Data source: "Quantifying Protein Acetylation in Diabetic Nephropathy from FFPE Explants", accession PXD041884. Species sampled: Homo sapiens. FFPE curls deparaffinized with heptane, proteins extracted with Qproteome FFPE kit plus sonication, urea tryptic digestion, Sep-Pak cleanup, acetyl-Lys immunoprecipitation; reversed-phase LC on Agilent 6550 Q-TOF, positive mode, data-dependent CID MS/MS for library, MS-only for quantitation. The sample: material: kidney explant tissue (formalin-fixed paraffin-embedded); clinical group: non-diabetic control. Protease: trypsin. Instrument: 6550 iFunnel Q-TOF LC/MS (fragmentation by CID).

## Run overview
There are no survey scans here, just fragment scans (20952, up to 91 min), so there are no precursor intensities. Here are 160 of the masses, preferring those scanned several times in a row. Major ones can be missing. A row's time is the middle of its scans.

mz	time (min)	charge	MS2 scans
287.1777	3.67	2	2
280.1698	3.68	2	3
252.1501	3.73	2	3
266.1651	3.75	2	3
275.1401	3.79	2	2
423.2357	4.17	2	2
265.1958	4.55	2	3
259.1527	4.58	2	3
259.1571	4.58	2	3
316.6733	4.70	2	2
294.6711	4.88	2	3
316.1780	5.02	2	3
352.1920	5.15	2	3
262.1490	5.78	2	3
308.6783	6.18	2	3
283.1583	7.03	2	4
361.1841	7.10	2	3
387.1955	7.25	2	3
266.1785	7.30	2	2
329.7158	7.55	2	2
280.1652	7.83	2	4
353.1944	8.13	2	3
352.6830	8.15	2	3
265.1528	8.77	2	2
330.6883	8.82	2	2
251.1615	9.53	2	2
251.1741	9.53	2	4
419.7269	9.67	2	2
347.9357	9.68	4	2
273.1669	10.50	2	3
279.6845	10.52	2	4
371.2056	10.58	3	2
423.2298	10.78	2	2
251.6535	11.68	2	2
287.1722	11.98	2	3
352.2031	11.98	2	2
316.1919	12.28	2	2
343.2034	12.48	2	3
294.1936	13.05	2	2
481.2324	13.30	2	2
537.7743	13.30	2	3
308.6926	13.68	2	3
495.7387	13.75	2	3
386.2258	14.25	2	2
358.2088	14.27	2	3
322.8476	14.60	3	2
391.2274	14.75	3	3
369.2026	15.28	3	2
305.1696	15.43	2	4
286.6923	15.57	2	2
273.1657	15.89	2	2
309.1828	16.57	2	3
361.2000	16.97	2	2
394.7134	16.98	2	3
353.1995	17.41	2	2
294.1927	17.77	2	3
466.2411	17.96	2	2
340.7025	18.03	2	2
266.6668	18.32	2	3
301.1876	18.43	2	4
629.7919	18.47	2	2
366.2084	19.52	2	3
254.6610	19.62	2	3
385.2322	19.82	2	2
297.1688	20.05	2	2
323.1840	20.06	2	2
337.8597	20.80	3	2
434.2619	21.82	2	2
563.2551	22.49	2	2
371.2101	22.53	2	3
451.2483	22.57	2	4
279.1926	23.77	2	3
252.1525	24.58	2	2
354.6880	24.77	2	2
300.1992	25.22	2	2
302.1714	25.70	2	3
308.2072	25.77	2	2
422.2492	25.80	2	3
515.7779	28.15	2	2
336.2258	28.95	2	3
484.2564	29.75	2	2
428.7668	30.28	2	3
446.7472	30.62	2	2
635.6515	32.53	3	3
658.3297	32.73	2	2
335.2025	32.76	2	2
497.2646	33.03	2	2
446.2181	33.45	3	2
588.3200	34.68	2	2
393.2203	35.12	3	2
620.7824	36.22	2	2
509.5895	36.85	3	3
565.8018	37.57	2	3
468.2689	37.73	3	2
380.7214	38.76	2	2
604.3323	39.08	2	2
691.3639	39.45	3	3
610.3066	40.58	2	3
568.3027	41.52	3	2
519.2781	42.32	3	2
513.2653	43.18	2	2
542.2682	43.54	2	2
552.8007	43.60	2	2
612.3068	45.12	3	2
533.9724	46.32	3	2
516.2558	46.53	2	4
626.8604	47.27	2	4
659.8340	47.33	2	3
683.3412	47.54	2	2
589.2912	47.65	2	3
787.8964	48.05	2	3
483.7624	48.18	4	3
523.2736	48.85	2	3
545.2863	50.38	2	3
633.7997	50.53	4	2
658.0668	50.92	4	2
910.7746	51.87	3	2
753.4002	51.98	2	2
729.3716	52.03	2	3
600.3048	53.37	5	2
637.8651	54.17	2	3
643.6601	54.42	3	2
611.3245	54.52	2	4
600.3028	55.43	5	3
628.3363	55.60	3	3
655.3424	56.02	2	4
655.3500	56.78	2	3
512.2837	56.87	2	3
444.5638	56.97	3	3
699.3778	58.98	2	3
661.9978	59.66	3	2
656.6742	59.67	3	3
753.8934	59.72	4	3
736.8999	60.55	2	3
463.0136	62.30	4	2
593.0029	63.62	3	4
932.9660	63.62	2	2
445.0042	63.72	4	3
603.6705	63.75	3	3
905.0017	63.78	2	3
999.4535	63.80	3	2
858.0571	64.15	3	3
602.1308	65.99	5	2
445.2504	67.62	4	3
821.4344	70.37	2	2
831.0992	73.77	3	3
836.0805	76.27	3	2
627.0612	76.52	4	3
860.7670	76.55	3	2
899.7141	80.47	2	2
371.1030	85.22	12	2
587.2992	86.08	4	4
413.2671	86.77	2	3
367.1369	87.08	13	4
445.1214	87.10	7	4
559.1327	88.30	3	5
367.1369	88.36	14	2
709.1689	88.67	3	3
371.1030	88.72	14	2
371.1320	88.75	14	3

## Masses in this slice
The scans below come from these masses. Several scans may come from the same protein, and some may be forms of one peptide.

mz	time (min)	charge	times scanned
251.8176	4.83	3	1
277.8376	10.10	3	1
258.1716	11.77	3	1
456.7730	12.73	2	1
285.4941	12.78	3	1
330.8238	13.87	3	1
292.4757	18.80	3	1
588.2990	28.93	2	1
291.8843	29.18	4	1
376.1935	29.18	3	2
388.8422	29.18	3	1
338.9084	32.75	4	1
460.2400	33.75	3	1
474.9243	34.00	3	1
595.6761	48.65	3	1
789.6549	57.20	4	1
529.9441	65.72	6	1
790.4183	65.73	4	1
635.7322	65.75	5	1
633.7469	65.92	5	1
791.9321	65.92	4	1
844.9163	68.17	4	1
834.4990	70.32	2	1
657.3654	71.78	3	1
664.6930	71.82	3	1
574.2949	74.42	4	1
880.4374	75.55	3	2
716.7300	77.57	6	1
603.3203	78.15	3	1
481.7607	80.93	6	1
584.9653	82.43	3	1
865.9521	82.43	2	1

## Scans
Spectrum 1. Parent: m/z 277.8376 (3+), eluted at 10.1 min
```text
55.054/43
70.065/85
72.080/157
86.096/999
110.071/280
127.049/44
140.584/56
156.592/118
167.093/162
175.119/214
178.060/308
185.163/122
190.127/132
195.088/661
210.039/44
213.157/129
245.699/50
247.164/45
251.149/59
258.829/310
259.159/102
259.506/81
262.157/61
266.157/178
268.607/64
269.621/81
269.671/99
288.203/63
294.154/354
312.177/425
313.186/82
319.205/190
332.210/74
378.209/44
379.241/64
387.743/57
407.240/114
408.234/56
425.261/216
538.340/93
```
Annotated peaks: 175.12 (y1 +R), 312.18 (y2 +H), 156.59 (y2²⁺), 425.26 (y3 +L), 538.34 (y4 +L), 269.67 (y4²⁺), 319.21 (y5²⁺ +V), 387.74 (y6²⁺ +H), 258.83 (y6³⁺), 195.09 (b2 +GH), 294.15 (b3 +V), 407.24 (b4 +L), 408.23 (y3-NH3), 167.09 (a2), 266.16 (a3), 379.24 (a4), 185.16 (internal-VL-CO), 213.16 (internal-VL), 251.15 (internal-LH), 72.08 (V immonium), 86.10 (L/I immonium), 110.07 (H immonium)
Candidates, best first:
  GHVLLHR - firm, 99%

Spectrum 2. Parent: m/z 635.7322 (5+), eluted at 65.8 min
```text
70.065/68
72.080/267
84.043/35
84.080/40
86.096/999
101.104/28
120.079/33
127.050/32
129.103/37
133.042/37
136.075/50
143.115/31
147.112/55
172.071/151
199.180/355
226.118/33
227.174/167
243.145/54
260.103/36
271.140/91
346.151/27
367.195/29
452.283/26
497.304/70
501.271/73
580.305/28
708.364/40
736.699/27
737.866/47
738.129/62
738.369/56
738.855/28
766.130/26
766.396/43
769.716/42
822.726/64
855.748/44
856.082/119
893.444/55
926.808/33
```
Annotated peaks: 147.11 (y1 +K), 580.31 (y5), 708.36 (y6 +Q), 501.27 (y9²⁺ +PPV), 822.73 (y21³⁺), 855.75 (y22³⁺ +V), 893.44 (y23³⁺ +L), 227.17 (b2 +LL), 497.30 (b5 +GNV), 129.10 (y1-H2O), 199.18 (a2), 172.07 (internal-GN), 260.10 (internal-VC(cam)), 271.14 (internal-GNV), 70.07 (P immonium), 72.08 (V immonium), 84.04 (Q-NH3 immonium), 84.08 (K-NH3 immonium), 86.10 (L/I immonium), 120.08 (F immonium), 133.04 (C(cam) immonium), 136.08 (Y immonium), 856.08 (y22³⁺ iso1)
Candidates, best first:
  LLGNVLVC(cam)VLAHHFGKEFTPPVQAAYQK with a calcium ion in place of two protons (+37.947 Da); the site is not settled - tentative, 40%

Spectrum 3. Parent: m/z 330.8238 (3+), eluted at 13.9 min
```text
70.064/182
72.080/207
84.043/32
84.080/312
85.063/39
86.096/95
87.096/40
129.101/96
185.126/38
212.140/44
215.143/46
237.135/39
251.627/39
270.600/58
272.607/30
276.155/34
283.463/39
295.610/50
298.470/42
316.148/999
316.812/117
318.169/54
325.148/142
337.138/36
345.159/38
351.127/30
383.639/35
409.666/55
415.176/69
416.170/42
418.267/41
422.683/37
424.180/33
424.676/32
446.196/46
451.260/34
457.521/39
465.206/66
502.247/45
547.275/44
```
Annotated peaks: 276.16 (y2 +EK), 270.60 (y4²⁺ +PE(ca)), 446.20 (y7²⁺ +HLT), 237.14 (b2 +VH), 451.26 (b4 +LT), 422.68 (b7²⁺ +PE(ca)E), 129.10 (y1-H2O), 325.15 (p-NH3³⁺), 70.06 (P immonium), 72.08 (V immonium), 84.04 (E-H2O immonium), 84.08 (K-NH3 immonium), 86.10 (L/I immonium)
Candidates, best first:
  VHLTPEEK with a calcium ion in place of two protons (+37.947 Da) (unlocalised) - speculative, 35%

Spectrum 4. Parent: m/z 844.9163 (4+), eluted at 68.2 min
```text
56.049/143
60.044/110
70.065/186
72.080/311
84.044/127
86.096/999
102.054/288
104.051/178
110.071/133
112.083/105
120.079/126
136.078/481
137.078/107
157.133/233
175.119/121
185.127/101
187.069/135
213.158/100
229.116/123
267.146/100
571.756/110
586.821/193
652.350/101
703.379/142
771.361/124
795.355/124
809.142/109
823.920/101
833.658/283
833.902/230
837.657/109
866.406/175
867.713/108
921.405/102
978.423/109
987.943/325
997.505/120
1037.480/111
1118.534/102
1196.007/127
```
Annotated peaks: 175.12 (y1 +R), 921.41 (y8), 978.42 (y9 +G), 795.36 (y14²⁺), 866.41 (y16²⁺ +AA), 987.94 (y18²⁺ +NE), 1037.48 (y19²⁺ +V), 213.16 (b2 +VL), 586.82 (b13²⁺), 652.35 (b14²⁺ +M), 157.13 (internal-AL-CO), 185.13 (internal-AL), 187.07 (internal-GE), 229.12 (internal-DI), 60.04 (S immonium), 70.07 (P immonium), 72.08 (V immonium), 84.04 (E-H2O immonium), 86.10 (L/I immonium), 102.05 (E immonium), 104.05 (M immonium), 110.07 (H immonium), 136.08 (Y immonium)
Candidates, best first:
  VLGAHILGPGAGEMVNEAALALEYGASC(cam)EDIAR with a sodium ion in place of a proton (+21.982 Da); the site is not settled - tentative, 40%

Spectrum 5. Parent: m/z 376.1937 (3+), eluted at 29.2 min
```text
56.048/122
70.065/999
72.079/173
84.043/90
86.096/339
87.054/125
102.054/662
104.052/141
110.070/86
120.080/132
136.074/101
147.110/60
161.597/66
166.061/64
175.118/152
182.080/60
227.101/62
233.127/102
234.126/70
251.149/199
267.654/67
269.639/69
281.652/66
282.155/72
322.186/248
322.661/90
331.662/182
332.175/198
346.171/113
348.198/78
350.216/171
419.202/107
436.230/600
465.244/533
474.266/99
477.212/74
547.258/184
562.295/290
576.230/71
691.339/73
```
Annotated peaks: 175.12 (y1 +R), 322.19 (y2 +F), 161.60 (y2²⁺), 436.23 (y3 +N), 331.66 (y5²⁺ +PE), 251.15 (b2 +LH), 350.22 (b3 +V), 465.24 (b4 +D), 233.13 (b4²⁺), 562.30 (b5 +P), 281.65 (b5²⁺), 691.34 (b6 +E), 346.17 (b6²⁺), 419.20 (y3-NH3), 547.26 (y4-H2O), 322.66 (y5-H2O²⁺), 227.10 (internal-PE), 70.07 (P immonium), 72.08 (V immonium), 84.04 (E-H2O immonium), 86.10 (L/I immonium), 87.05 (N immonium), 102.05 (E immonium), 110.07 (H immonium), 120.08 (F immonium)
Candidates, best first:
  LHVDPENFR - firm, 99%

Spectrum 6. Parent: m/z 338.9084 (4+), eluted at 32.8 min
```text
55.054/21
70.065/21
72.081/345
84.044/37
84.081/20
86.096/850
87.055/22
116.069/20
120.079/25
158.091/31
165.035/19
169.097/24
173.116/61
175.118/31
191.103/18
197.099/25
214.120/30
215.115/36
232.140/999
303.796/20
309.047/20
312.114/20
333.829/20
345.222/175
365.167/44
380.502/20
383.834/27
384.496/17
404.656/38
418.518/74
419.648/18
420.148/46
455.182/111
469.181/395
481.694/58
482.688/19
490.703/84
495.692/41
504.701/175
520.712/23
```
Annotated peaks: 175.12 (y1 +R), 232.14 (y2 +G), 345.22 (y3 +L), 173.12 (y3²⁺), 520.71 (y10²⁺), 214.12 (b2 +VN), 158.09 (y1-NH3), 215.12 (y2-NH3), 72.08 (V immonium), 84.04 (E-H2O immonium), 86.10 (L/I immonium), 87.06 (N immonium)
Candidates, best first:
  VNVDEVGGEALGR + a calcium ion in place of two protons (+37.947 Da) (site open) - tentative, 40%

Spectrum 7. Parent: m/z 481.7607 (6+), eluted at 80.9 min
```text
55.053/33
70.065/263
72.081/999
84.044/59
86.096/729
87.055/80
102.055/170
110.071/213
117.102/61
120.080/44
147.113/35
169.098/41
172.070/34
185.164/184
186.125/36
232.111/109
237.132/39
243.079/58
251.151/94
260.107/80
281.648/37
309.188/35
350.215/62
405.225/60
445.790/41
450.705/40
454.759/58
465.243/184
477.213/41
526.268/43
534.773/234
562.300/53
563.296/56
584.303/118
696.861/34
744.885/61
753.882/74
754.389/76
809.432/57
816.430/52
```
Compared with scan 5, this peptide measures about 1758.96 Da heavier. Shared peaks include that scan's b2, b3, b4, b5 and b5²⁺.
Annotated peaks: 147.11 (y1 +K), 809.43 (y7), 405.23 (y7²⁺), 454.76 (y8²⁺ +V), 534.77 (y9²⁺ +C(cam)), 584.30 (y10²⁺ +V), 251.15 (b2 +LH), 350.22 (b3 +V), 465.24 (b4 +D), 562.30 (b5 +P), 281.65 (b5²⁺), 477.21 (b8²⁺ +EN(deam)F), 696.86 (b12²⁺), 753.88 (b13²⁺ +N), 754.39 (b20³⁺), 526.27 (y9-NH3²⁺), 744.89 (b13-H2O²⁺), 172.07 (internal-GN), 232.11 (internal-VC(cam)-CO), 237.13 (internal-HV), 260.11 (internal-VC(cam)), 70.07 (P immonium), 72.08 (V immonium), 84.04 (E-H2O immonium), 86.10 (L/I immonium), 87.06 (N immonium), 102.06 (E immonium), 110.07 (H immonium), 120.08 (F immonium)
Candidates, best first:
  LHVDPEN(deam)FRLLGNVLVC(cam)VLAHHFGK - fair, 70%
  LHVDPENFRLLGN(deam)VLVC(cam)VLAHHFGK - speculative, 15%
Positional isomers that this scan does not fully resolve.

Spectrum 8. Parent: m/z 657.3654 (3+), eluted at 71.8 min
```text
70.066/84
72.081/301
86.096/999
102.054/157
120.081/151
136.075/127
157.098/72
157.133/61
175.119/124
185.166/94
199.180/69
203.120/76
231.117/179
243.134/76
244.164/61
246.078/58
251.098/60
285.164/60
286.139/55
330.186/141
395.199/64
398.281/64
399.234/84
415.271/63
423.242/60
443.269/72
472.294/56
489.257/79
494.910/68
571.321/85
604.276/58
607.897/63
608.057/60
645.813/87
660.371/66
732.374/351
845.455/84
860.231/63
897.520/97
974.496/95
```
Annotated peaks: 175.12 (y1 +R), 489.26 (y3 +WQ), 732.37 (y6 +GSV), 845.46 (y7 +L), 423.24 (y7²⁺), 974.50 (y8 +E), 231.12 (b2 +MV), 330.19 (b3 +V), 443.27 (b4 +I), 571.32 (b6 +GA), 897.52 (b10), 203.12 (a2), 415.27 (a4), 157.10 (internal-GV), 243.13 (internal-EL), 286.14 (internal-GVE), 72.08 (V immonium), 86.10 (L/I immonium), 102.05 (E immonium)
Candidates, best first:
  MVVIGAGVIGVELGSVWQR - firm, 99%

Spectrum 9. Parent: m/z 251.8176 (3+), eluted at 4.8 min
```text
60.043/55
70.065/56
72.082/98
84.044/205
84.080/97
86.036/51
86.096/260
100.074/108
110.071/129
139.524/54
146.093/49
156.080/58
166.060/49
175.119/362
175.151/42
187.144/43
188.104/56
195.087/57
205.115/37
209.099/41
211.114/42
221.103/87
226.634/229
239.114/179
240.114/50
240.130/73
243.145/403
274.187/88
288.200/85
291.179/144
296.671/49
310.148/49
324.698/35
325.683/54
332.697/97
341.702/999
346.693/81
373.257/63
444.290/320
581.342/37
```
Annotated peaks: 175.12 (y1 +R), 274.19 (y2 +V), 373.26 (y3 +V), 444.29 (y4 +A), 581.34 (y5 +H), 291.18 (y5²⁺), 341.70 (y6²⁺ +T), 310.15 (b3 +ATH), 332.70 (y6-H2O²⁺), 221.10 (internal-TH-H2O), 239.11 (internal-TH), 72.08 (V immonium), 110.07 (H immonium)
Candidates, best first:
  ATHAVVR - firm, 99%

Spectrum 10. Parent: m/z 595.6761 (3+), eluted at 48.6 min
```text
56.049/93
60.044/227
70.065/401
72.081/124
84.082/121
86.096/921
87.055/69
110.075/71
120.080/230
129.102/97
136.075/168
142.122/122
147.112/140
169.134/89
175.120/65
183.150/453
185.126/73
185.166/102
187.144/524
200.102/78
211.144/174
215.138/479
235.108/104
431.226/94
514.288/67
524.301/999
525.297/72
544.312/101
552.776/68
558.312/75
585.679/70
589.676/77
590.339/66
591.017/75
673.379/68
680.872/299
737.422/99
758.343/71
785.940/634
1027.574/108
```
Annotated peaks: 147.11 (y1 +K), 673.38 (y6), 1027.57 (y9 +PKE), 514.29 (y9²⁺), 680.87 (y12²⁺ +GYI), 737.42 (y13²⁺ +I), 785.94 (y14²⁺ +P), 215.14 (b2 +LT), 129.10 (y1-H2O), 187.14 (a2), 589.68 (p-H2O³⁺), 183.15 (internal-PI-CO), 185.13 (internal-AL), 211.14 (internal-PI), 431.23 (internal-PIGY), 544.31 (internal-PIGYI), 70.07 (P immonium), 84.08 (K-NH3 immonium), 86.10 (L/I immonium), 87.06 (N immonium), 136.08 (Y immonium)
Candidates, best first:
  LTPIGYIPKEDALNLK - good, 90%

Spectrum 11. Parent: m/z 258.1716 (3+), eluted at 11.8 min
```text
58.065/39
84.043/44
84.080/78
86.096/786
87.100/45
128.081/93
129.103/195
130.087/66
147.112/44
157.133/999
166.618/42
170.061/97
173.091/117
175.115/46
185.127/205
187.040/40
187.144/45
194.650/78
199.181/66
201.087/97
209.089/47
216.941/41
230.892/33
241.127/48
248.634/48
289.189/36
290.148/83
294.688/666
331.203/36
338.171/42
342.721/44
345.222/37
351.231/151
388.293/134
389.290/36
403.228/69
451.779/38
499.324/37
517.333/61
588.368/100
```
Annotated peaks: 147.11 (y1 +K), 388.29 (y3 +IK), 194.65 (y3²⁺), 517.33 (y4 +E), 588.37 (y5 +A), 294.69 (y5²⁺), 351.23 (y6²⁺ +I), 185.13 (b2 +AI), 129.10 (y1-H2O), 130.09 (y1-NH3), 499.32 (y4-H2O), 342.72 (y6-NH3²⁺), 157.13 (a2), 173.09 (internal-AE-CO), 201.09 (internal-AE), 84.04 (E-H2O immonium), 84.08 (K-NH3 immonium), 86.10 (L/I immonium), 87.10 (L/I immonium iso1)
Candidates, best first:
  AIAEIKK - good, 90%

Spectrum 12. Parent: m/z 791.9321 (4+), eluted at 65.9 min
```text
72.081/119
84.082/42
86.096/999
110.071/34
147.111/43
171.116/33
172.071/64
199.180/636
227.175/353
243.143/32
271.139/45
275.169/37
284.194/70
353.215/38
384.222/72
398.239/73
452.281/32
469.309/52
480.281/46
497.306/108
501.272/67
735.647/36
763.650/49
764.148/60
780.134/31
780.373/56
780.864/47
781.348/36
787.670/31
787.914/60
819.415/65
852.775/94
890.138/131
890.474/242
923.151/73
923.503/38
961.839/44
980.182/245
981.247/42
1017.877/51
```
Annotated peaks: 147.11 (y1 +K), 275.17 (y2 +Q), 501.27 (y9²⁺), 819.42 (y21³⁺), 890.14 (y23³⁺ +LV), 923.15 (y24³⁺ +V), 980.18 (y26³⁺ +GN), 1017.88 (y27³⁺ +L), 227.18 (b2 +LL), 284.19 (b3 +G), 398.24 (b4 +N), 497.31 (b5 +V), 787.91 (y14-NH3²⁺), 480.28 (b5-NH3), 199.18 (a2), 469.31 (a5), 787.67 (p-NH3⁴⁺), 172.07 (internal-GN), 271.14 (internal-GNV), 384.22 (internal-LGNV), 72.08 (V immonium), 84.08 (K-NH3 immonium), 86.10 (L/I immonium), 110.07 (H immonium), 890.47 (y23³⁺ iso1)
Candidates, best first:
  LLGNVLVC(cam)VLAHHFGK(me)E(me)FTPPVQAAYQK - speculative, 30%

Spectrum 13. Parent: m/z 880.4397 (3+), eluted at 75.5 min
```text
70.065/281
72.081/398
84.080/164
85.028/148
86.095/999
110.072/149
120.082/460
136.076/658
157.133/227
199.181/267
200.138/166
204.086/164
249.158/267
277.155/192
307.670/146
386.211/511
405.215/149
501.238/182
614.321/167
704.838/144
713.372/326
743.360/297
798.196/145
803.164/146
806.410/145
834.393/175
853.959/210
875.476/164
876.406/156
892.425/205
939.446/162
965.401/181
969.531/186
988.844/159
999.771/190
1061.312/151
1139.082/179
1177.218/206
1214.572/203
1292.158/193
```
Annotated peaks: 386.21 (y3 +PNR), 501.24 (y4 +D), 614.32 (y5 +L), 307.67 (y5²⁺), 743.36 (y6 +E), 969.53 (y8 +LI), 713.37 (y12²⁺), 806.41 (y14²⁺ +GE), 277.16 (b2 +YL), 1214.57 (b10), 704.84 (b12²⁺ +PP), 892.43 (b15²⁺ +FDL), 249.16 (a2), 70.07 (P immonium), 86.10 (L/I immonium), 110.07 (H immonium), 120.08 (F immonium), 136.08 (Y immonium)
Candidates, best first:
  YLSDWILHGEPPFDLIELDPNR - good, 90%

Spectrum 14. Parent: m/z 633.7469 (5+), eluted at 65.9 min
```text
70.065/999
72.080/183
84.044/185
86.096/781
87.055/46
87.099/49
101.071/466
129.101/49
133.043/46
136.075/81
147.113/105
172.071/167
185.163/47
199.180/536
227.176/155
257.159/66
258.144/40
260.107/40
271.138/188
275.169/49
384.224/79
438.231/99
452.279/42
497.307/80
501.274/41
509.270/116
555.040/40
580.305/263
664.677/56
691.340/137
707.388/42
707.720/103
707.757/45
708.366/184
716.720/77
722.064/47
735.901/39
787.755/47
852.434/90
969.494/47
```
Annotated peaks: 147.11 (y1 +K), 275.17 (y2 +Q), 438.23 (y3 +Y), 509.27 (y4 +A), 580.31 (y5 +A), 708.37 (y6 +Q), 501.27 (y9²⁺ +PPV), 852.43 (y22³⁺), 227.18 (b2 +LL), 497.31 (b5 +GNV), 722.06 (b19³⁺), 129.10 (y1-H2O), 257.16 (y2-H2O), 258.14 (y2-NH3), 691.34 (y6-NH3), 199.18 (a2), 172.07 (internal-GN), 260.11 (internal-VC(cam)), 271.14 (internal-GNV), 384.22 (internal-LGNV), 70.07 (P immonium), 72.08 (V immonium), 84.04 (Q-NH3 immonium), 86.10 (L/I immonium), 87.06 (N immonium), 101.07 (Q immonium), 133.04 (C(cam) immonium), 136.08 (Y immonium), 87.10 (L/I immonium iso1)
Candidates, best first:
  LLGNVLVC(cam)VLAHHFGK(me)E(me)FTPPVQAAYQK - speculative, 30%

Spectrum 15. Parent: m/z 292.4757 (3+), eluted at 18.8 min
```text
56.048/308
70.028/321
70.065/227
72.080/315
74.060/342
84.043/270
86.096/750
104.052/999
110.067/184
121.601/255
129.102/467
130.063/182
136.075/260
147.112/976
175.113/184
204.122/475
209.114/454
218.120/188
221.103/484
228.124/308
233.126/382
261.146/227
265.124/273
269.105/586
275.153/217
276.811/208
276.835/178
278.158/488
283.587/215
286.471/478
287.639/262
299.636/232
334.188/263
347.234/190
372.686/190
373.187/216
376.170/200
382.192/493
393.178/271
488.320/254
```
Annotated peaks: 147.11 (y1 +K), 74.06 (y1²⁺), 393.18 (y3 +DM), 372.69 (y6²⁺ +HIT), 269.11 (b2 +MH), 382.19 (b3 +I), 299.64 (b5²⁺ +TD), 129.10 (y1-H2O), 286.47 (p-H2O³⁺), 86.10 (L/I immonium), 104.05 (M immonium)
Candidates, best first:
  MHITDMK - firm, 99%

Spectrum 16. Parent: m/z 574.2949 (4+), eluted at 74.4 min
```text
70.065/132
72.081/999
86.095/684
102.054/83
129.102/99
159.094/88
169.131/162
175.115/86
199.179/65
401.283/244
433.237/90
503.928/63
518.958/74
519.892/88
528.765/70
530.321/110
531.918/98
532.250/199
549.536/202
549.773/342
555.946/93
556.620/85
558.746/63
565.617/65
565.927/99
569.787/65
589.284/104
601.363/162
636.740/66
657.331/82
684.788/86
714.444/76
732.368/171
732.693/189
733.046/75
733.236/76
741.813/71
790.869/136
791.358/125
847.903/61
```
Annotated peaks: 175.12 (y1 +R), 401.28 (y3 +LL), 530.32 (y4 +E), 601.36 (y5 +A), 714.44 (y6 +I), 732.37 (y19³⁺), 790.87 (b14²⁺), 169.13 (a2), 569.79 (p-H2O⁴⁺), 70.07 (P immonium), 72.08 (V immonium), 86.10 (L/I immonium), 102.05 (E immonium)
Candidates, best first:
  VPEGLEDVSKYPDLIAELLR and a calcium ion in place of two protons (+37.947 Da), position not fixed by the fragments - tentative, 40%

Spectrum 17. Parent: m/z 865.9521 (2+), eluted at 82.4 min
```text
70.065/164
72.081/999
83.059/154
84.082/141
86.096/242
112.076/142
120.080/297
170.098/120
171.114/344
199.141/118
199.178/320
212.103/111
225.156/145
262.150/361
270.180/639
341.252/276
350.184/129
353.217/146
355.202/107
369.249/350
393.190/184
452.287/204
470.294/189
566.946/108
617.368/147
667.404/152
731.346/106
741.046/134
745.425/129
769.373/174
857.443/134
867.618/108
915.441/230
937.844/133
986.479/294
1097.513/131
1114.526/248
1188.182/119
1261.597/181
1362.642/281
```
Annotated peaks: 262.15 (y2 +SR), 393.19 (y3 +M), 915.44 (y7), 986.48 (y8 +A), 1114.53 (y9 +Q), 1261.60 (y10 +F), 1362.64 (y11 +T), 171.11 (b2 +LG), 270.18 (b3 +V), 369.25 (b4 +V), 470.29 (b5 +T), 617.37 (b6 +F), 745.43 (b7 +Q), 1097.51 (y9-NH3), 452.29 (b5-H2O), 341.25 (a4), 857.44 (p-NH3²⁺), 72.08 (V immonium), 86.10 (L/I immonium), 120.08 (F immonium)
Candidates, best first:
  LGVVTFQAFIDFMSR - firm, 99%

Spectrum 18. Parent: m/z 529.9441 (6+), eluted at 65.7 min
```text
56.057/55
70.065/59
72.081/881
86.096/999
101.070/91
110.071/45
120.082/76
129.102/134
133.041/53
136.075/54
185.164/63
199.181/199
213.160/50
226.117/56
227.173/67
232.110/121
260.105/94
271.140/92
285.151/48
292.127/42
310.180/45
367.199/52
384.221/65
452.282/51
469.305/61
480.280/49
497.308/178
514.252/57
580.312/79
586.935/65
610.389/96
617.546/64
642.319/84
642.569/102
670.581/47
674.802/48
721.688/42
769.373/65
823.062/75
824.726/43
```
Annotated peaks: 580.31 (y5), 769.37 (y20³⁺), 227.17 (b2 +LL), 497.31 (b5 +GNV), 610.39 (b6 +L), 129.10 (y1-H2O), 480.28 (b5-NH3), 199.18 (a2), 185.16 (internal-VL-CO), 213.16 (internal-VL), 232.11 (internal-VC(cam)-CO), 260.11 (internal-VC(cam)), 271.14 (internal-GNV), 292.13 (internal-YQ), 384.22 (internal-LGNV), 70.07 (P immonium), 72.08 (V immonium), 86.10 (L/I immonium), 101.07 (Q immonium), 110.07 (H immonium), 120.08 (F immonium), 133.04 (C(cam) immonium), 136.08 (Y immonium)
Candidates, best first:
  LLGNVLVC(cam)VLAHHFGKEFTPPVQAAYQK with a potassium ion in place of a proton (+37.956 Da); the site is not settled - tentative, 40%

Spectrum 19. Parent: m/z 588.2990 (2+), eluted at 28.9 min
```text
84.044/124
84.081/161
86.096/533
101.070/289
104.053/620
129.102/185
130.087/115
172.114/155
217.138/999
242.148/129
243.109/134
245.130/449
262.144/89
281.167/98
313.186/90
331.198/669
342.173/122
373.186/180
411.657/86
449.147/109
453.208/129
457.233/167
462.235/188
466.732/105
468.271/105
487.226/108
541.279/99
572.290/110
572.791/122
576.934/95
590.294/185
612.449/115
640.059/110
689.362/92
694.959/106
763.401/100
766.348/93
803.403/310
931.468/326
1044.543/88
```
Annotated peaks: 331.20 (y3 +PSK), 462.24 (y4 +M), 590.29 (y5 +Q), 689.36 (y6 +V), 803.40 (y7 +N), 931.47 (y8 +Q), 1044.54 (y9 +L), 245.13 (b2 +ML), 373.19 (b3 +Q), 487.23 (b4 +N), 129.10 (y1-H2O), 130.09 (y1-NH3), 313.19 (y3-H2O), 572.29 (y5-H2O), 457.23 (y8-H2O²⁺), 217.14 (a2), 242.15 (internal-LQ), 243.11 (internal-QN), 342.17 (internal-QNV), 84.04 (Q-NH3 immonium), 84.08 (K-NH3 immonium), 86.10 (L/I immonium), 101.07 (Q immonium), 104.05 (M immonium)
Candidates, best first:
  MLQNVQMPSK - firm, 99%

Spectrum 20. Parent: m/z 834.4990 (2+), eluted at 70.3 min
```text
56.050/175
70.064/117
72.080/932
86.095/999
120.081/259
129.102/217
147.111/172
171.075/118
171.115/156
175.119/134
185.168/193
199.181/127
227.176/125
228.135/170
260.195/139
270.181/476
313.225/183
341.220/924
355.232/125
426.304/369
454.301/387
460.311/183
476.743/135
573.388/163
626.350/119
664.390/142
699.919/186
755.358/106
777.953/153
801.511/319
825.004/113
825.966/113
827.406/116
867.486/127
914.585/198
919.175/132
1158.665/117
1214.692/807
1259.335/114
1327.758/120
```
Annotated peaks: 147.11 (y1 +K), 260.20 (y2 +I), 460.31 (y4 +SI), 573.39 (y5 +L), 801.51 (y7 +LD), 914.59 (y8 +I), 1214.69 (y11 +GDQ), 1327.76 (y12 +I), 664.39 (y12²⁺), 699.92 (y13²⁺ +A), 777.95 (y15²⁺ +GV), 171.12 (b2 +IG), 270.18 (b3 +V), 341.22 (b4 +A), 454.30 (b5 +I), 626.35 (b7 +GD), 867.49 (b9 +QI), 129.10 (y1-H2O), 426.30 (a5), 199.18 (internal-IL-CO), 227.18 (internal-IL), 228.14 (internal-GVA), 355.23 (internal-QIL), 72.08 (V immonium), 86.10 (L/I immonium)
Candidates, best first:
  IGVAIGDQILDLSIIK - firm, 99%

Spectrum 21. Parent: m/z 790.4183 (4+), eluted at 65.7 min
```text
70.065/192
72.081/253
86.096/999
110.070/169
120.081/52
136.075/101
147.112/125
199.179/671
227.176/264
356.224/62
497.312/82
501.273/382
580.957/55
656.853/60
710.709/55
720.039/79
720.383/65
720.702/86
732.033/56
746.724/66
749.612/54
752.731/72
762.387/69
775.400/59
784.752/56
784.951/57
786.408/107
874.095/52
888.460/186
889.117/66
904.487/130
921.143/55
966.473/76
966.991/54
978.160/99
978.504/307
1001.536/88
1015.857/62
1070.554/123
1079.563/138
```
Annotated peaks: 147.11 (y1 +K), 904.49 (y8), 1001.54 (y9 +P), 501.27 (y9²⁺), 921.14 (y24³⁺), 978.16 (y26³⁺ +GN), 1015.86 (y27³⁺ +L), 227.18 (b2 +LL), 497.31 (b5 +GNV), 1079.56 (b19²⁺), 720.04 (b19³⁺), 784.75 (b21³⁺ +PP), 1070.55 (b19-H2O²⁺), 199.18 (a2), 70.07 (P immonium), 72.08 (V immonium), 86.10 (L/I immonium), 110.07 (H immonium), 120.08 (F immonium), 136.08 (Y immonium)
Candidates, best first:
  LLGNVLVC(cam)VLAHHFGKEFTPPVQAAYQK with a sodium ion in place of a proton (+21.982 Da) (unlocalised) - tentative, 40%

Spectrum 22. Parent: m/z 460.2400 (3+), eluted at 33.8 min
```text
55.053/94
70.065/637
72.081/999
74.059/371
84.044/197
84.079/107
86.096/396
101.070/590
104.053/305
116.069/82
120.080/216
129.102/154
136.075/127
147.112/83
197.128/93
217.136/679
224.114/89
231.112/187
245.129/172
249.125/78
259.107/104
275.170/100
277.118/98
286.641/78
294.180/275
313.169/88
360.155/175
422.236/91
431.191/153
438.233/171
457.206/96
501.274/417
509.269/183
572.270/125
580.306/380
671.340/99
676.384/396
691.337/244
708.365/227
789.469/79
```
Annotated peaks: 147.11 (y1 +K), 74.06 (y1²⁺), 275.17 (y2 +Q), 438.23 (y3 +Y), 509.27 (y4 +A), 580.31 (y5 +A), 708.37 (y6 +Q), 501.27 (y9²⁺ +PPV), 277.12 (b2 +EF), 572.27 (b5 +TPP), 671.34 (b6 +V), 129.10 (y1-H2O), 691.34 (y6-NH3), 259.11 (b2-H2O), 360.16 (b3-H2O), 457.21 (b4-H2O), 249.13 (a2), 197.13 (internal-PV), 294.18 (internal-PPV), 422.24 (internal-PPVQ), 70.07 (P immonium), 72.08 (V immonium), 84.04 (E-H2O immonium), 84.08 (K-NH3 immonium), 101.07 (Q immonium), 120.08 (F immonium), 136.08 (Y immonium)
Candidates, best first:
  EFTPPVQAAYQK - firm, 99%

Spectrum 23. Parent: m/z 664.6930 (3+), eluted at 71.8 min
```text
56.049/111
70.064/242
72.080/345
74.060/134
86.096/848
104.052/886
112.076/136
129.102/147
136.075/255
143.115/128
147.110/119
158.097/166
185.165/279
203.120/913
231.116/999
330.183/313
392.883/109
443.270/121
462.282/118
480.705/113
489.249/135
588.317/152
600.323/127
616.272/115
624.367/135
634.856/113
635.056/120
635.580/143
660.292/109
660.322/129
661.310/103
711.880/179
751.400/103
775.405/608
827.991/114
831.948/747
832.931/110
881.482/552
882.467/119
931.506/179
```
Annotated peaks: none
Candidates, best first: no reliable match

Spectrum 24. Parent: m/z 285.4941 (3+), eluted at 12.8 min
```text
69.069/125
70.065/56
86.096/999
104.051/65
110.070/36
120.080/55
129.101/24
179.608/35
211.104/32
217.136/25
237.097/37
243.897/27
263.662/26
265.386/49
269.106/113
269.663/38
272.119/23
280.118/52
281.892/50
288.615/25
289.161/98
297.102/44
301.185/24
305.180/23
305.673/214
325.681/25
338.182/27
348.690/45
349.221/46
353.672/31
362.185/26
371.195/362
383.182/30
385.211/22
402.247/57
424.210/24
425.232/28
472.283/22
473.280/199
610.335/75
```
Annotated peaks: 289.16 (y2 +NR), 402.25 (y3 +I), 473.28 (y4 +A), 610.34 (y5 +H), 305.67 (y5²⁺), 371.20 (y6²⁺ +M), 217.14 (a2), 269.11 (internal-MH), 86.10 (L/I immonium), 104.05 (M immonium), 110.07 (H immonium)
Candidates, best first:
  IMHAINR - firm, 98%

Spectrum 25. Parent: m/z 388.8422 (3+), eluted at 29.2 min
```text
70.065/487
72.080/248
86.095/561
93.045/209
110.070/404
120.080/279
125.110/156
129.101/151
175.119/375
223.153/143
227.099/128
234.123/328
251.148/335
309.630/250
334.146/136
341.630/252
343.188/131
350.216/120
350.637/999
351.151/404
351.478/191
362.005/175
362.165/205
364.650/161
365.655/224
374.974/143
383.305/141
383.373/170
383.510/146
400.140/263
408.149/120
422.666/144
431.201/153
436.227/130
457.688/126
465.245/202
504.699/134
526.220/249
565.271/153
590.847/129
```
Against scan 5, this peptide measures about 37.95 Da heavier. Shared peaks include scan 5's b2, b3, b4, y1 and y3. Moved by the same mass, divided by the ion's charge: that scan's y5²⁺ to 350.64.
Annotated peaks: 175.12 (y1 +R), 436.23 (y3 +NF), 350.64 (y5²⁺ +PE(ca)), 408.15 (y6²⁺ +D), 457.69 (y7²⁺ +V), 526.22 (y8²⁺ +H), 251.15 (b2 +LH), 350.22 (b3 +V), 465.25 (b4 +D), 341.63 (y5-H2O²⁺), 223.15 (a2), 70.07 (P immonium), 72.08 (V immonium), 86.10 (L/I immonium), 110.07 (H immonium), 120.08 (F immonium)
Candidates, best first:
  LHVDPENFR, carrying a calcium ion in place of two protons (+37.947 Da) at an undetermined site - good, 90%

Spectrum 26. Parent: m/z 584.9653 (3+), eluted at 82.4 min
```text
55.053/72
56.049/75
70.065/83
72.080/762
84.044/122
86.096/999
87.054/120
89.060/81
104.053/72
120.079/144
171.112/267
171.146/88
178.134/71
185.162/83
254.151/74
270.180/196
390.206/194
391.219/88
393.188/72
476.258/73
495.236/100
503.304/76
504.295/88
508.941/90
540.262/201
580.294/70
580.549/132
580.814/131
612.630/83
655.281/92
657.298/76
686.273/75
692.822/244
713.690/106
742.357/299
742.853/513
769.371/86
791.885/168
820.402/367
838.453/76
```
Annotated peaks: none
Candidates, best first: unassigned

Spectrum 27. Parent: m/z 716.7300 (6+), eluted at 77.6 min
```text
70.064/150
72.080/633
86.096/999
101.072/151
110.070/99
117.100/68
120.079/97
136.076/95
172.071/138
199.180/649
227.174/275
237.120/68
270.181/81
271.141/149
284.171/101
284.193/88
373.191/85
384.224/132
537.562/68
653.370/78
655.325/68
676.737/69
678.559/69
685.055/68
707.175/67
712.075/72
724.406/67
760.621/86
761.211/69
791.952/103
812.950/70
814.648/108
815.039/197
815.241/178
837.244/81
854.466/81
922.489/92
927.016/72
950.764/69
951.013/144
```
Annotated peaks: 284.17 (y2 +HK), 653.37 (y6), 724.41 (y7 +A), 791.95 (y15²⁺), 927.02 (y18²⁺ +QAA), 227.17 (b2 +LL), 284.19 (b3 +G), 199.18 (a2), 172.07 (internal-GN), 270.18 (internal-VVA), 271.14 (internal-GNV), 373.19 (internal-LVC(cam)), 384.22 (internal-LGNV), 70.06 (P immonium), 72.08 (V immonium), 86.10 (L/I immonium), 110.07 (H immonium), 120.08 (F immonium), 136.08 (Y immonium)
Candidates, best first:
  LLGNVLVC(cam)VLAHHFGK(me)EFTPPVQAAYQK(me)VVAGVANALAHK - speculative, 25%
  LLGNVLVC(cam)VLAHHFGKE(me)FTPPVQAAYQK(me)VVAGVANALAHK - speculative, 5%
Positional isomers that this scan does not fully resolve.

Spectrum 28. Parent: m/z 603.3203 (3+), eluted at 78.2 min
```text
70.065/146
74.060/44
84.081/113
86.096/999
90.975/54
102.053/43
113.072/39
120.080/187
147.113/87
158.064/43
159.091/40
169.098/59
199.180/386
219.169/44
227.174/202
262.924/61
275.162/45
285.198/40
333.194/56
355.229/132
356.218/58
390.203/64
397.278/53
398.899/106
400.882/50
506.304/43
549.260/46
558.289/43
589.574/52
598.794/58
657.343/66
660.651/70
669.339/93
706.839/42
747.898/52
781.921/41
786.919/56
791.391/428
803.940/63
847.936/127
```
Annotated peaks: none
Candidates, best first: unassigned

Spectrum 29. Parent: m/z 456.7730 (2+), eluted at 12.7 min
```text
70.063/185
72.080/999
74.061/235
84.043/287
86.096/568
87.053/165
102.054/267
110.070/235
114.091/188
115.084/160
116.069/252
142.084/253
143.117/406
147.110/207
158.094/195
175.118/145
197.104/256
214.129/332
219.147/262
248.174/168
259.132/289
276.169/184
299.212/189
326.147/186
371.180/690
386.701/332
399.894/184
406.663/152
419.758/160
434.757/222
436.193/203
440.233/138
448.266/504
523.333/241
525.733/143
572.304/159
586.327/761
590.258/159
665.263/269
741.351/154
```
Annotated peaks: 175.12 (y1 +R), 276.17 (y2 +T), 586.33 (y5 +PVN), 214.13 (b2 +GR), 523.33 (b5 +IPV), 158.09 (y1-NH3), 197.10 (b2-NH3), 70.06 (P immonium), 72.08 (V immonium), 74.06 (T immonium), 86.10 (L/I immonium), 87.05 (N immonium)
Candidates, best first:
  GRIPVNTR - firm, 98%

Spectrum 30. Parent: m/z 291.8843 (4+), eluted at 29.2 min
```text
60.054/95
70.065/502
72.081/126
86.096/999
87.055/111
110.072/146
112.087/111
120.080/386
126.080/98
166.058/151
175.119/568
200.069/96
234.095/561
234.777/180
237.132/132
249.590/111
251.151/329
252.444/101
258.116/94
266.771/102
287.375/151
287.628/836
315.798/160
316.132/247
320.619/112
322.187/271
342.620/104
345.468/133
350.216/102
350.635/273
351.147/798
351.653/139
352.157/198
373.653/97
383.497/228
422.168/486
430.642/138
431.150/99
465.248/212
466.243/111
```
The same neutral mass as scan 25, in a different charge state and at about the same time. Recurring here: scan 25's b2, b3, b4, y1 and y5²⁺.
Annotated peaks: 175.12 (y1 +R), 322.19 (y2 +F), 350.64 (y5²⁺ +PE(ca)N), 351.15 (y8³⁺ +HVD), 251.15 (b2 +LH), 126.08 (b2²⁺), 350.22 (b3 +V), 465.25 (b4 +D), 422.17 (b7²⁺ +PE(ca)N), 287.63 (p-NH3⁴⁺), 237.13 (internal-HV), 70.07 (P immonium), 72.08 (V immonium), 86.10 (L/I immonium), 87.06 (N immonium), 110.07 (H immonium), 112.09 (R-NH3 immonium), 120.08 (F immonium)
Candidates, best first:
  LHVDPENFR + a calcium ion in place of two protons (+37.947 Da) (site open) - good, 90%

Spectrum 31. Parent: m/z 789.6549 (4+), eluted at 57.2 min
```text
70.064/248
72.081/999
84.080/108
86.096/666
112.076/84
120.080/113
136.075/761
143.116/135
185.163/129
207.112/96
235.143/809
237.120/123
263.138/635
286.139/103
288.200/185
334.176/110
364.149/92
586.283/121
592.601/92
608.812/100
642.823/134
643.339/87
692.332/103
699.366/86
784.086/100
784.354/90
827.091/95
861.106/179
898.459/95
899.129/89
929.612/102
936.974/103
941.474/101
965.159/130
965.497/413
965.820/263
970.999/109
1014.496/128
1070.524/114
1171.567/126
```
Annotated peaks: 288.20 (y2 +LR), 1070.52 (y10), 1171.57 (y11 +T), 586.28 (y11²⁺), 642.82 (y12²⁺ +I), 699.37 (y13²⁺ +L), 971.00 (y18²⁺), 1014.50 (y19²⁺ +S), 827.09 (y23³⁺), 898.46 (y25³⁺ +LT), 941.47 (y26³⁺ +E), 965.16 (y27³⁺ +A), 263.14 (b2 +VY), 334.18 (b3 +A), 235.14 (a2), 364.15 (internal-YAE), 70.06 (P immonium), 72.08 (V immonium), 86.10 (L/I immonium), 120.08 (F immonium), 136.08 (Y immonium), 965.50 (y27³⁺ iso1)
Candidates, best first:
  VYAELTVSHQSPGEFLLITGSGSELHDLR - good, 90%

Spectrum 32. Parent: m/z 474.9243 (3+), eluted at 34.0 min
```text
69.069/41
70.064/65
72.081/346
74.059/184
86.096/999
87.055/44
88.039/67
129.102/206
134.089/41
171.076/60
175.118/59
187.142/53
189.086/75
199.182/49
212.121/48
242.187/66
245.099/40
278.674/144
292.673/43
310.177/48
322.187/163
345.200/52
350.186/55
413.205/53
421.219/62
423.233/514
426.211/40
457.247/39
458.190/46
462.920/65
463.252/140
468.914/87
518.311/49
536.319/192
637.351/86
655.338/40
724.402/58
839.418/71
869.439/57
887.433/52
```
Annotated peaks: 175.12 (y1 +R), 322.19 (y2 +F), 423.23 (y3 +T), 212.12 (y3²⁺), 536.32 (y4 +L), 724.40 (y6 +ST), 839.42 (y7 +D), 655.34 (y11²⁺), 242.19 (b2 +IK), 292.67 (b5²⁺ +NEV), 350.19 (b6²⁺ +D), 887.43 (b8 +ST), 518.31 (y4-H2O), 310.18 (y5-H2O²⁺), 869.44 (b8-H2O), 468.91 (p-H2O³⁺), 171.08 (internal-ST-H2O), 189.09 (internal-ST), 458.19 (internal-NEVD), 463.25 (internal-TLTF), 72.08 (V immonium), 74.06 (T immonium), 86.10 (L/I immonium), 87.06 (N immonium), 88.04 (D immonium)
Candidates, best first:
  IKNEVDSTLTFR - firm, 99%

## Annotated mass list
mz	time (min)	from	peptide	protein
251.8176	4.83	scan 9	ATHAVVR	DDAH1
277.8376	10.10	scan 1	GHVLLHR	DDAH1
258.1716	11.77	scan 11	AIAEIKK	SDHB (or a close relative)
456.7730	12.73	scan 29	GRIPVNTR	DLD
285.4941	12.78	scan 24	IMHAINR	DPP4
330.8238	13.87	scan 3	VHLTPEEK, carrying a calcium ion in place of two protons (+37.947 Da) at an undetermined site (only a guess)	HBB (or a close relative), if the peptide is right
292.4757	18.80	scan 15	MHITDMK	NDUFA9
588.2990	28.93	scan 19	MLQNVQMPSK	DPP4
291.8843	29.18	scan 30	LHVDPENFR, carrying a calcium ion in place of two protons (+37.947 Da) at an undetermined site	HBB (or a close relative)
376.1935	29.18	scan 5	LHVDPENFR	HBB (or a close relative)
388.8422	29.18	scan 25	LHVDPENFR, carrying a calcium ion in place of two protons (+37.947 Da) at an undetermined site	HBB (or a close relative)
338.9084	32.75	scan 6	VNVDEVGGEALGR with a calcium ion in place of two protons (+37.947 Da); the site is not settled (only a guess)	HBB (or a close relative), if the peptide is right
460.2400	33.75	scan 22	EFTPPVQAAYQK	HBB (or a close relative)
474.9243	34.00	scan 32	IKNEVDSTLTFR	SDHB
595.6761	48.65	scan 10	LTPIGYIPKEDALNLK	PCK1
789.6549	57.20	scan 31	VYAELTVSHQSPGEFLLITGSGSELHDLR	DMGDH
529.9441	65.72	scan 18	LLGNVLVC(cam)VLAHHFGKEFTPPVQAAYQK with a potassium ion in place of a proton (+37.956 Da); the site is not settled (only a guess)	HBB (or a close relative), if the peptide is right
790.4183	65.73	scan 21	LLGNVLVC(cam)VLAHHFGKEFTPPVQAAYQK, carrying a sodium ion in place of a proton (+21.982 Da) at an undetermined site (only a guess)	HBB (or a close relative), if the peptide is right
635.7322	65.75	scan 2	LLGNVLVC(cam)VLAHHFGKEFTPPVQAAYQK plus a calcium ion in place of two protons (+37.947 Da), site not determined (only a guess)	HBB (or a close relative), if the peptide is right
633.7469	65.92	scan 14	LLGNVLVC(cam)VLAHHFGK(me)E(me)FTPPVQAAYQK (only a guess)	HBB (or a close relative), if the peptide is right
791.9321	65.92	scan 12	LLGNVLVC(cam)VLAHHFGK(me)E(me)FTPPVQAAYQK (only a guess)	HBB (or a close relative), if the peptide is right
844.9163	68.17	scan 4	VLGAHILGPGAGEMVNEAALALEYGASC(cam)EDIAR + a sodium ion in place of a proton (+21.982 Da) (site open) (only a guess)	DLD, if the peptide is right
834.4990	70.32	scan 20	IGVAIGDQILDLSIIK	FAH
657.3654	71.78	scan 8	MVVIGAGVIGVELGSVWQR	DLD
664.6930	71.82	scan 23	unlabelled	-
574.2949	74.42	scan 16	VPEGLEDVSKYPDLIAELLR with a calcium ion in place of two protons (+37.947 Da) (unlocalised) (only a guess)	DPEP1, if the peptide is right
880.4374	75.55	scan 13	YLSDWILHGEPPFDLIELDPNR	DMGDH
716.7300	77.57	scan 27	LLGNVLVC(cam)VLAHHFGK(me)EFTPPVQAAYQK(me)VVAGVANALAHK (only a guess)	HBB (or a close relative), if the peptide is right
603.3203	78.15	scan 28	unlabelled	-
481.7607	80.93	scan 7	LHVDPEN(deam)FRLLGNVLVC(cam)VLAHHFGK (site uncertain)	HBB (or a close relative)
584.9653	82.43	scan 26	unlabelled	-
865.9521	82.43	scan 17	LGVVTFQAFIDFMSR	ACTN1

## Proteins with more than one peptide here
- Scans 1 and 9: 2 peptides of N(G),N(G)-dimethylarginine dimethylaminohydrolase 1 (DDAH1, O94760). These scans cover residues 13-19 and 231-237 of its 285 residues.
- Scans 5, 7, 22, 25 and 30: 3 peptides of Hemoglobin subunit beta (HBB, P68871). These scans cover residues 97-133 of its 147 residues. 1 of the peptides could also come from a close relative. Scans 2, 3, 6, 12, 14, 18, 21 and 27 may belong here too.
- Scans 8 and 29: 2 peptides of Dihydrolipoyl dehydrogenase, mitochondrial (DLD, P09622). These scans cover residues 216-234 and 335-342 of its 509 residues. Scan 4 may belong here too.
- Scans 11 and 32: 2 peptides of Succinate dehydrogenase [ubiquinone] iron-sulfur subunit, mitochondrial (SDHB, P21912). These scans cover residues 79-90 and 262-268 of its 280 residues. 1 of the peptides could also come from a close relative.
- Scans 13 and 31: 2 peptides of Dimethylglycine dehydrogenase, mitochondrial (DMGDH, Q9UI17). These scans cover residues 410-431 and 577-605 of its 866 residues.
- Scans 19 and 24: 2 peptides of Dipeptidyl peptidase 4 (DPP4, P27487). These scans cover residues 503-512 and 590-596 of its 766 residues.